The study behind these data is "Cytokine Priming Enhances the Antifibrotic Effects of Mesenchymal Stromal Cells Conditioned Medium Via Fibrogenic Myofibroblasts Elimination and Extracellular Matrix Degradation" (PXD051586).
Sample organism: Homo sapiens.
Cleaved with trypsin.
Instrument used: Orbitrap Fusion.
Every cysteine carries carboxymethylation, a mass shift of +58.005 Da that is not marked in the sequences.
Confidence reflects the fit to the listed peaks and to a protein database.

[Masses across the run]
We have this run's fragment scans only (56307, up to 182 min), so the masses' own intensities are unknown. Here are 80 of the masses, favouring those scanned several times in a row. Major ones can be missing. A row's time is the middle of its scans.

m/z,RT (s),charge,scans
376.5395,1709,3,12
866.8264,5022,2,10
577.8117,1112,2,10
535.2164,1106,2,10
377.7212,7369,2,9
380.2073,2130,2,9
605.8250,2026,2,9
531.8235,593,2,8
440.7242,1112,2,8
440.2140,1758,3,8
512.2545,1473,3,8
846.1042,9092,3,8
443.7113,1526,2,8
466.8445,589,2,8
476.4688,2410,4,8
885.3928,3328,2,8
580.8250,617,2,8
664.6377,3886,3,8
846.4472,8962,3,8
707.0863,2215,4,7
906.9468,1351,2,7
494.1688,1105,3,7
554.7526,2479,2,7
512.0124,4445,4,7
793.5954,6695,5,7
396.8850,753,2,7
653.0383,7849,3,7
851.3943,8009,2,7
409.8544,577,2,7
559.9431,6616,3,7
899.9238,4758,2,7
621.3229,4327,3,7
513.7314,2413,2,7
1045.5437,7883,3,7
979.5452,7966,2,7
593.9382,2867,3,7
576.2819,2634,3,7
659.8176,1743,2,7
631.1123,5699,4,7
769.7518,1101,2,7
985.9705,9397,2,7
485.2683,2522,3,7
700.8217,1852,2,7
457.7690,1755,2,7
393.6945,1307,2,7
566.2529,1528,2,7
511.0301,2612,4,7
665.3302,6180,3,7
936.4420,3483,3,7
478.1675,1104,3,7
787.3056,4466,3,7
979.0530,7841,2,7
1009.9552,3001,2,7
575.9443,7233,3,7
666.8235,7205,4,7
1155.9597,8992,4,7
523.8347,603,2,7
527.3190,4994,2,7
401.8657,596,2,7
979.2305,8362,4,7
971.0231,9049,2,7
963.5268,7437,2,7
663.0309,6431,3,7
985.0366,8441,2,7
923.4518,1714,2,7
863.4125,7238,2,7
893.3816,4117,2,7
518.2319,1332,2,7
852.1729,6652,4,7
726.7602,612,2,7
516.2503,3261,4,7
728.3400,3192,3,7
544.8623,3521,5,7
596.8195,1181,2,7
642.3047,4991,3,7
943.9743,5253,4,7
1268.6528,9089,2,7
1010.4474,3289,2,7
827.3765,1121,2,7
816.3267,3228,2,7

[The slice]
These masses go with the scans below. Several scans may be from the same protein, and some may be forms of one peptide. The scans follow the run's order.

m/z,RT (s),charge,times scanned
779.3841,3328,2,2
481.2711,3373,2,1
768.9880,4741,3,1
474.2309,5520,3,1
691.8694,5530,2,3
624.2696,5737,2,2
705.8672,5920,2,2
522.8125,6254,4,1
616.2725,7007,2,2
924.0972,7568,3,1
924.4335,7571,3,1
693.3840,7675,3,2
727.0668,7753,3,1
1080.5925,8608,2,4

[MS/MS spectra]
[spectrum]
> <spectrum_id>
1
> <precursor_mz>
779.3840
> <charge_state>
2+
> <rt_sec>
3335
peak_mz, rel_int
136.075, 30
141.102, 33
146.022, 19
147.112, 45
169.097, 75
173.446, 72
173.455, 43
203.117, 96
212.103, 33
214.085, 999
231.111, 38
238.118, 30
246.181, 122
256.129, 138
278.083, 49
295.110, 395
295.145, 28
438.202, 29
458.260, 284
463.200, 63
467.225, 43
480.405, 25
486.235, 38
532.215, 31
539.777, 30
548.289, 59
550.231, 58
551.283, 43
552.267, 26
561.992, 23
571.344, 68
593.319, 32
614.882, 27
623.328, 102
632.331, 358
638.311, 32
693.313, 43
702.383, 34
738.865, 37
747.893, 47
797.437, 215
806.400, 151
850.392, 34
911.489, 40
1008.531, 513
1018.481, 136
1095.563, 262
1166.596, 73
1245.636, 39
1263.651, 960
Peak assignments:
y1 147.11
y2 246.18
y4 458.26
y5 571.34
y7 797.44
y8 911.49
y9 1008.53
y10 1095.56
y10++ 548.29
y11 1166.60
y12 1263.65
y12++ 632.33
b2 295.11
b4 463.20
b5 550.23
y10-NH3++ 539.78
y12-H2O 1245.64
y12-H2O++ 623.33
b2-CH4SO 231.11
b5-CH4SO 486.24
b5-H2O 532.22
int(PA-CO) 141.10
int(PA) 169.10
int(PN) 212.10
int(PAS-H2O) 238.12
int(PAS) 256.13
int(PASPN) 467.23
int(PNPEL) 551.28
int(PELPD) 552.27
Interpretation: FM(+15.99)PASPNPELPDVK 0.99
Protein: Vitamin D-binding protein (GC, Q3MHN5, Bos taurus), a common contaminant

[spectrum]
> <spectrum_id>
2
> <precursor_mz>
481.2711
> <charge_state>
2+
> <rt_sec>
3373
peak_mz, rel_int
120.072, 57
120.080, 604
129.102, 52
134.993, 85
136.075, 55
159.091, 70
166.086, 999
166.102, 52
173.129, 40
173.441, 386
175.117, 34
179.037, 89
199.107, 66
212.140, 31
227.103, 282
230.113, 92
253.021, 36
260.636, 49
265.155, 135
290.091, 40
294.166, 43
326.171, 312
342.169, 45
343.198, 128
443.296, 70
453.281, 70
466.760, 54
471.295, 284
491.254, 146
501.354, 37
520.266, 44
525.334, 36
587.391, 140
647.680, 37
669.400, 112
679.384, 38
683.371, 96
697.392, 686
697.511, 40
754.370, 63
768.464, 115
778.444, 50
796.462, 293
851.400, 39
Peak assignments:
y1 166.09
y2 265.16
y4 491.25
b4 471.30
b6 697.39
b7 796.46
b2-H2O 212.14
b4-H2O 453.28
b6-H2O 679.38
b7-H2O 778.44
a6 669.40
a7 768.46
int(PE-CO) 199.11
int(PE) 227.10
int(TQ) 230.11
int(PEV) 326.17
int(TQI) 343.20
imm(F) 120.08
Interpretation: KTQIPEVF 0.40
Protein: Vitamin D-binding protein (GC, Q3MHN5, Bos taurus), a common contaminant, if the peptide is right

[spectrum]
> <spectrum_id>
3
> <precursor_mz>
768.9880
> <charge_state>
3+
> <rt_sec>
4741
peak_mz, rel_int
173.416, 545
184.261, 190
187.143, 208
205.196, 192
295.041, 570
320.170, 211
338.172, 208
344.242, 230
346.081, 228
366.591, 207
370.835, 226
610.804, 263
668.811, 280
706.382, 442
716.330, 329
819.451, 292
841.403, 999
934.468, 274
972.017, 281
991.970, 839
Peak assignments:
y6 706.38
y7 819.45
y14++ 841.40
y16++ 934.47
y17++ 991.97
a2 295.04
Interpretation: CCDSVSEDCIKELPEYAVK 0.90
Protein: Vitamin D-binding protein (GC, Q3MHN5, Bos taurus), a common contaminant

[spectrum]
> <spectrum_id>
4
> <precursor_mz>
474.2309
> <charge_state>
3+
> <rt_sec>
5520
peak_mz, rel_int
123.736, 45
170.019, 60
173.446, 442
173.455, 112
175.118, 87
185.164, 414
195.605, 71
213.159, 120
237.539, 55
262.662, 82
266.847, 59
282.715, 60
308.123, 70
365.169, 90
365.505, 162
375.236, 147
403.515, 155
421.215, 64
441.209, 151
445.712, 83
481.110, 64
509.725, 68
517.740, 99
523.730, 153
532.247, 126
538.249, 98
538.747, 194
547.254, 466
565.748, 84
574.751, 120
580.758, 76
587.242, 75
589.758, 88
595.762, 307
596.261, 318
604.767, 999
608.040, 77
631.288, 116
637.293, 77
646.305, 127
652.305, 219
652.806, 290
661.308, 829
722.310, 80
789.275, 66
Peak assignments:
y1 175.12
y3 375.24
y8++ 547.25
y8+++ 365.17
y9++ 604.77
y9+++ 403.52
y10++ 661.31
y10+++ 441.21
b2 213.16
y8-H2O++ 538.25
y9-H2O++ 595.76
y10-H2O++ 652.31
a2 185.16
y9-H2O++ isotope 596.26
y10-H2O++ isotope 652.81
Interpretation: VLDQYIFELSR and a calcium ion in place of two protons (+37.947 Da), position not fixed by the fragments 0.85
Protein: Vitamin D-binding protein (GC, Q3MHN5, Bos taurus), a common contaminant

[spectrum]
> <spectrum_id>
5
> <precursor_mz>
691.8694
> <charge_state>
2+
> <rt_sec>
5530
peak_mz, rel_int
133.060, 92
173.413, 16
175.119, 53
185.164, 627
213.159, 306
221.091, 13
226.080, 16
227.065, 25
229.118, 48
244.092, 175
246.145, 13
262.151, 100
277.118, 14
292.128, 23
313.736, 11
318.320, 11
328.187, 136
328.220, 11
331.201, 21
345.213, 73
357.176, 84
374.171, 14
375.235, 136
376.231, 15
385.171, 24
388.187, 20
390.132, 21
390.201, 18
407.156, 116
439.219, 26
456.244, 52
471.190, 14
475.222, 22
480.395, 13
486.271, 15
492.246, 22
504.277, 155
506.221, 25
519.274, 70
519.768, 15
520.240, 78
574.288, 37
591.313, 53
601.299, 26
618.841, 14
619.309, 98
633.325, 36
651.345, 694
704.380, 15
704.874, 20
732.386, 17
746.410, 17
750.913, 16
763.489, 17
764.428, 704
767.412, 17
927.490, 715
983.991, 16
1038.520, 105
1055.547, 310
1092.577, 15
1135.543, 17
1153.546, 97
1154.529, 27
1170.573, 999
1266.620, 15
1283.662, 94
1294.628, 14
Compared with scan 4, this peptide measures about 37.95 Da lighter. The peaks in common include scan 4's b2, y1 and y3.
Peak assignments:
y1 175.12
y2 262.15
y3 375.24
y4 504.28
y5 651.35
y6 764.43
y7 927.49
y8 1055.55
y9 1170.57
y10 1283.66
b2 213.16
b3 328.19
b4 456.24
b5 619.31
b6 732.39
y4-H2O 486.27
y8-NH3 1038.52
y8-H2O++ 519.27
y8-NH3++ 519.77
y9-NH3 1153.55
b4-NH3 439.22
b5-H2O 601.30
a2 185.16
a5 591.31
int(LD) 229.12
int(DQ) 244.09
int(FE) 277.12
int(QY) 292.13
int(LDQ) 357.18
int(IFE) 390.20
int(DQY) 407.16
int(LDQY) 520.24
Interpretation: VLDQYIFELSR 0.99
Protein: Vitamin D-binding protein (GC, Q3MHN5, Bos taurus), a common contaminant

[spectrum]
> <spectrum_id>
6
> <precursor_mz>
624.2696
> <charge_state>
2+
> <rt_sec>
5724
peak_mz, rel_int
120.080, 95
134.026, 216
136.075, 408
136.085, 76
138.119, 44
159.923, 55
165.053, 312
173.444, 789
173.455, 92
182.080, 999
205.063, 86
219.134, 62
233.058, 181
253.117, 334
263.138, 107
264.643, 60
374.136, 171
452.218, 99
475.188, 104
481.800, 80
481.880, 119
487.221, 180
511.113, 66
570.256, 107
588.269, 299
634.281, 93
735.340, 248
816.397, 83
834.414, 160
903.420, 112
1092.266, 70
Peak assignments:
y1 182.08
y2 253.12
b4 475.19
b5 588.27
b6 735.34
b7 834.41
b5-H2O 570.26
b7-H2O 816.40
int(CA-CO) 205.06
int(CA) 233.06
int(PM(+15.99)E) 374.14
int(PM(+15.99)EI) 487.22
imm(F) 120.08
imm(Y) 136.08
Interpretation: TPM(+15.99)EIFVCAY 0.75; alternatively TP(+15.99)MEIFVCAY 0.20
The doubt is over which residue is modified.
Protein: Vitamin D-binding protein (GC, Q3MHN5, Bos taurus), a common contaminant

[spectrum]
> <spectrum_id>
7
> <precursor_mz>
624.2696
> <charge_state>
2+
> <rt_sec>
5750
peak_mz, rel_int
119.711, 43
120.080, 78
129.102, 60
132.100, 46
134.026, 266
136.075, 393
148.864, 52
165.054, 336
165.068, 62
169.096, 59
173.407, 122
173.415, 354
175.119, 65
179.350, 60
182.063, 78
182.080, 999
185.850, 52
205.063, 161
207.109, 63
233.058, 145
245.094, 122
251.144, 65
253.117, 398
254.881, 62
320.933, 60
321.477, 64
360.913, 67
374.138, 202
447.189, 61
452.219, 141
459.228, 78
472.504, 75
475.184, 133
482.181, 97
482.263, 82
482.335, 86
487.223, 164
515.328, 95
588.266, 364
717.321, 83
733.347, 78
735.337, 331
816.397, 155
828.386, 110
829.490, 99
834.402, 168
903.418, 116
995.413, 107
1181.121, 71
Peak assignments:
y1 182.08
y2 253.12
b4 475.18
b5 588.27
b6 735.34
b7 834.40
b8 995.41
b6-H2O 717.32
b7-H2O 816.40
a4 447.19
int(CA-CO) 205.06
int(CA) 233.06
int(PM(+15.99)) 245.09
int(PM(+15.99)E) 374.14
int(PM(+15.99)EI) 487.22
imm(F) 120.08
imm(Y) 136.08
Interpretation: TPM(+15.99)EIFVCAY 0.75; alternatively TP(+15.99)MEIFVCAY 0.20
The doubt is over which residue is modified.
Protein: Vitamin D-binding protein (GC, Q3MHN5, Bos taurus), a common contaminant

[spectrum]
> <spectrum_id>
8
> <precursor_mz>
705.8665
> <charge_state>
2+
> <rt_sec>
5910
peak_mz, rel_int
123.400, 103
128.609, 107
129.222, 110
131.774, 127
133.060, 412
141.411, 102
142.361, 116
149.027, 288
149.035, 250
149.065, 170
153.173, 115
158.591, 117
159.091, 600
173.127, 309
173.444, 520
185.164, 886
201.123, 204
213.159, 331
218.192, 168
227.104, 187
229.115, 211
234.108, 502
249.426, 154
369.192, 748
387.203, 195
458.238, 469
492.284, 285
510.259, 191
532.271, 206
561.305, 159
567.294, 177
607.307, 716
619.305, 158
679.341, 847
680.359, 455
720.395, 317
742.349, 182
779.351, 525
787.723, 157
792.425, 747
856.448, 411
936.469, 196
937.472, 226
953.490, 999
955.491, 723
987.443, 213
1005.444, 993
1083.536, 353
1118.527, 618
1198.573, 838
Compared with scan 5, this peptide measures about 27.99 Da heavier. Shared peaks include scan 5's b2 and b5. Shifted by that mass: scan 5's y4 to 532.27, y5 to 679.34, y6 to 792.43, y7 to 955.49, y8 to 1083.54.
Peak assignments:
y4 532.27
y5 679.34
y6 792.43
y7 955.49
y8 1083.54
y9 1198.57
b2 213.16
b5 619.31
y7-H2O 937.47
a2 185.16
Interpretation: VLDQYIFELS(+27.99)R 0.85
Protein: Vitamin D-binding protein (GC, Q3MHN5, Bos taurus), a common contaminant

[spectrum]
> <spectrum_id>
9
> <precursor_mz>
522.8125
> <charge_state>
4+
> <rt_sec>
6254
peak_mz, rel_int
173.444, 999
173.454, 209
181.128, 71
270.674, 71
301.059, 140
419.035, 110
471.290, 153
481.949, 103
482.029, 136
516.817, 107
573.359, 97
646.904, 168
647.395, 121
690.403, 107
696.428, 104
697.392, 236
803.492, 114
Peak assignments:
y3++ 181.13
y6 690.40
y7 803.49
y9++ 516.82
y10++ 573.36
y11++ 646.90
y12++ 696.43
b4 471.29
b6 697.39
Interpretation: KTQIPEVFLTKILESTLK 0.90
Protein: Vitamin D-binding protein (GC, Q3MHN5, Bos taurus), a common contaminant

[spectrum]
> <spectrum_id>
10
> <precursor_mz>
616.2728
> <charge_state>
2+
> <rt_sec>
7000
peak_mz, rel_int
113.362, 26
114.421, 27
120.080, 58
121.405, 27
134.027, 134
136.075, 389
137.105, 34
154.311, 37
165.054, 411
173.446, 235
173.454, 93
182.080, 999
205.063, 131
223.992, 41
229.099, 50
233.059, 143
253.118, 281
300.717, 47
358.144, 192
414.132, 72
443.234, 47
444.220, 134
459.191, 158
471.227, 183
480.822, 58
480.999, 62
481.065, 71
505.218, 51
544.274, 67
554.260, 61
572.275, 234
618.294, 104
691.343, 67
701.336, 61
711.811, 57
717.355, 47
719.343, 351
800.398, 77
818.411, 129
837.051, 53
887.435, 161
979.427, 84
Peak assignments:
y1 182.08
y2 253.12
y3 414.13
b4 459.19
b5 572.28
b6 719.34
b7 818.41
b8 979.43
b5-H2O 554.26
b6-H2O 701.34
b7-H2O 800.40
a6 691.34
int(CA-CO) 205.06
int(PM) 229.10
int(CA) 233.06
int(PME) 358.14
int(PMEI) 471.23
int(PMEIF) 618.29
imm(F) 120.08
imm(Y) 136.08
Interpretation: TPMEIFVCAY 0.99
Protein: Vitamin D-binding protein (GC, Q3MHN5, Bos taurus), a common contaminant

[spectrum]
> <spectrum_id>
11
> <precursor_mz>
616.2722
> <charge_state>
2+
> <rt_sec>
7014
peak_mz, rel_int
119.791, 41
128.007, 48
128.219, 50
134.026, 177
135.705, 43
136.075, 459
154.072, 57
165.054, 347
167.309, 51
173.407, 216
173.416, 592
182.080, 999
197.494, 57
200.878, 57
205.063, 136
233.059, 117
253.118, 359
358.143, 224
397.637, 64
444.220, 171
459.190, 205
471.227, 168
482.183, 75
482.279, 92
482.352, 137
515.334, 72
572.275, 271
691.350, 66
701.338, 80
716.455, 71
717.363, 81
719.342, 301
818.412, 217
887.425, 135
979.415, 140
The same precursor as scan 10 and at about the same time. The peaks in common include scan 10's b4, b5, b6, b7, b8, y1 and y2.
Peak assignments:
y1 182.08
y2 253.12
b4 459.19
b5 572.28
b6 719.34
b7 818.41
b8 979.42
b6-H2O 701.34
a6 691.35
int(CA-CO) 205.06
int(CA) 233.06
int(PME) 358.14
int(PMEI) 471.23
int(PMEIFV) 717.36
imm(Y) 136.08
Interpretation: TPMEIFVCAY 0.99
Protein: Vitamin D-binding protein (GC, Q3MHN5, Bos taurus), a common contaminant

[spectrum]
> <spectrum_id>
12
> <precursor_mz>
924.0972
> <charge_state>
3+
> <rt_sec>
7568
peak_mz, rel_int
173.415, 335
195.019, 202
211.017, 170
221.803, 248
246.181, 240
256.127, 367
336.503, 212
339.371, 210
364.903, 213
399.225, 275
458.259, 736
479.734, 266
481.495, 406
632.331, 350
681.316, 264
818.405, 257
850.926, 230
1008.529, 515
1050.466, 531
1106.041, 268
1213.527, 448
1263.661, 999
Compared with scan 1, this peptide measures about 1212.52 Da heavier. Recurring here: that scan's y2, y4, y9, y12 and y12++.
Peak assignments:
y2 246.18
y4 458.26
y7++ 399.23
y9 1008.53
y12 1263.66
y12++ 632.33
b7 818.41
b9 1050.47
b10 1213.53
int(PAS) 256.13
Interpretation: TPMEIFVCAYFM(+15.99)PASPNPELPDVK 0.90
Protein: Vitamin D-binding protein (GC, Q3MHN5, Bos taurus), a common contaminant

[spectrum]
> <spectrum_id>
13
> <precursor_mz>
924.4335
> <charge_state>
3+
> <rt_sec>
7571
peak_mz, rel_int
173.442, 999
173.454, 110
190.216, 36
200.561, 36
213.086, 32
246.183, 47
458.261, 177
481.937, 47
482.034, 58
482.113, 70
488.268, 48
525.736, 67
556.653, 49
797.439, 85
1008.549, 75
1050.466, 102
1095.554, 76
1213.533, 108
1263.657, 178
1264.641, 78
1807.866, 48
Peak assignments:
y2 246.18
y4 458.26
y7 797.44
y9 1008.55
y10 1095.55
y12 1263.66
b9 1050.47
b10 1213.53
Interpretation: TPMEIFVCAYFM(+15.99)PASPNPELPDVK via the M+1 peak 0.85
Protein: Vitamin D-binding protein (GC, Q3MHN5, Bos taurus), a common contaminant

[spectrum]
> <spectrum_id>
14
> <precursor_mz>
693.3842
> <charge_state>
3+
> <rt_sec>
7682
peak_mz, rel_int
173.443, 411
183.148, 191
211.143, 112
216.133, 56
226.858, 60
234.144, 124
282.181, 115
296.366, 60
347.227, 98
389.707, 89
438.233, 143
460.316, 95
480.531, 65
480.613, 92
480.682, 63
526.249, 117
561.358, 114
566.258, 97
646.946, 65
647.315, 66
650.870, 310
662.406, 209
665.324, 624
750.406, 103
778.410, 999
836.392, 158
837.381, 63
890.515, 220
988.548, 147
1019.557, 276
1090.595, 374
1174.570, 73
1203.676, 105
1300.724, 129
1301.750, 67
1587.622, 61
Peak assignments:
y2 234.14
y3 347.23
y4 460.32
y5 561.36
y6 662.41
y8 890.52
y9 1019.56
y10 1090.60
y11 1203.68
y12 1300.72
y12++ 650.87
b5 566.26
b6 665.32
b7 778.41
b7++ 389.71
b8++ 438.23
b9 988.55
y2-H2O 216.13
b6-H2O 647.32
a7 750.41
int(LP-CO) 183.15
int(LP) 211.14
int(PLA) 282.18
int(PLAED) 526.25
Interpretation: AHLEDVLPLAEDITTILSK 0.99
Protein: Vitamin D-binding protein (GC, Q3MHN5, Bos taurus), a common contaminant

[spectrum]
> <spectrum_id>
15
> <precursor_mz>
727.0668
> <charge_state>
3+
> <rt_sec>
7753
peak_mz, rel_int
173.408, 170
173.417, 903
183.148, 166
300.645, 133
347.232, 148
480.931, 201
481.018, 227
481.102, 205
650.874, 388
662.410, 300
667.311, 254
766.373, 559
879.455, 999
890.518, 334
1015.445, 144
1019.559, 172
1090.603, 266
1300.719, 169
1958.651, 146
Relative to scan 14, the neutral mass is about 101.05 Da heavier. The peaks in common include scan 14's y3, y6, y8, y9, y10, y12 and y12++. Moved by the same mass: that scan's b5 to 667.31 (b6 here), b6 to 766.37 (b7 here), b7 to 879.46 (b8 here).
Peak assignments:
y3 347.23
y6 662.41
y8 890.52
y9 1019.56
y10 1090.60
y12 1300.72
y12++ 650.87
b6 667.31
b7 766.37
b8 879.46
Interpretation: TAHLEDVLPLAEDITTILSK 0.90
Protein: Vitamin D-binding protein (GC, Q3MHN5, Bos taurus), a common contaminant

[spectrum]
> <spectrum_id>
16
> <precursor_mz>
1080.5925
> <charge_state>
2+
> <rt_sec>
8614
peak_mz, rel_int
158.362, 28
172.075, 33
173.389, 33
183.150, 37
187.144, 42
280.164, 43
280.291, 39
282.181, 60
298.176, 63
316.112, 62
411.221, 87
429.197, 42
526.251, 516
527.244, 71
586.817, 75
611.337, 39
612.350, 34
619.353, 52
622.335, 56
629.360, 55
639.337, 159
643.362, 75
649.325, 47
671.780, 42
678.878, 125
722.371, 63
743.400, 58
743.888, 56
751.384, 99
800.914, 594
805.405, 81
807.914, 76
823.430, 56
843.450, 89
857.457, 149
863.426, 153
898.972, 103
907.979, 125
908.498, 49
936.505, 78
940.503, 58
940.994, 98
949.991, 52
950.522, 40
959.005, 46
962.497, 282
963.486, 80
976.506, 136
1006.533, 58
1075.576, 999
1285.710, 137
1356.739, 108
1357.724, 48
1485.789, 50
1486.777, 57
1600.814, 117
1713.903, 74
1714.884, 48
Peak assignments:
b3 298.18
b6 619.35
b8 863.43
b9 962.50
b10 1075.58
b11++ 586.82
b12 1285.71
b12++ 643.36
b13 1356.74
b13++ 678.88
b14 1485.79
b14++ 743.40
b15 1600.81
b15++ 800.91
b16 1713.90
b16++ 857.46
b17++ 907.98
b3-H2O 280.16
b17-H2O++ 898.97
int(PLA) 282.18
int(AED) 316.11
int(PLAE) 411.22
int(LAED) 429.20
int(PLAED) 526.25
int(PLAEDI) 639.34
int(PTAHLE) 649.33
Interpretation: VPTAHLEDVLPLAEDITTIL 0.99
Protein: Vitamin D-binding protein (GC, Q3MHN5, Bos taurus), a common contaminant

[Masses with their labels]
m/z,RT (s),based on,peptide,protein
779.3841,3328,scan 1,FM(+15.99)PASPNPELPDVK,"GC of Bos taurus, a contaminant"
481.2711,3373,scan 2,KTQIPEVF (only a guess),"GC of Bos taurus, a contaminant, if the peptide is right"
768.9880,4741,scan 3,CCDSVSEDCIKELPEYAVK,"GC of Bos taurus, a contaminant"
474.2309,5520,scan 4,VLDQYIFELSR with a calcium ion in place of two protons (+37.947 Da) (unlocalised),"GC of Bos taurus, a contaminant"
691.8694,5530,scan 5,VLDQYIFELSR,"GC of Bos taurus, a contaminant"
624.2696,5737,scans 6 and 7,TPM(+15.99)EIFVCAY (site uncertain),"GC of Bos taurus, a contaminant"
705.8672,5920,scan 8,VLDQYIFELS(+27.99)R,"GC of Bos taurus, a contaminant"
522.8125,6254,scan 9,KTQIPEVFLTKILESTLK,"GC of Bos taurus, a contaminant"
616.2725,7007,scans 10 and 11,TPMEIFVCAY,"GC of Bos taurus, a contaminant"
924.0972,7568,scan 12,TPMEIFVCAYFM(+15.99)PASPNPELPDVK,"GC of Bos taurus, a contaminant"
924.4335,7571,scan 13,TPMEIFVCAYFM(+15.99)PASPNPELPDVK via the M+1 peak,"GC of Bos taurus, a contaminant"
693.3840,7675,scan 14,AHLEDVLPLAEDITTILSK,"GC of Bos taurus, a contaminant"
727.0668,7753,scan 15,TAHLEDVLPLAEDITTILSK,"GC of Bos taurus, a contaminant"
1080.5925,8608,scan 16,VPTAHLEDVLPLAEDITTIL,"GC of Bos taurus, a contaminant"

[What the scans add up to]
- Scans 1, 3, 4, 5, 6, 7, 8, 9, 10, 11, 12, 13, 14, 15 and 16: 9 peptides of Vitamin D-binding protein (GC, Q3MHN5, Bos taurus), a common contaminant. These scans cover residues 243-283, 303-326 and 341-369 of its 474 residues. Scan 2 may belong here too.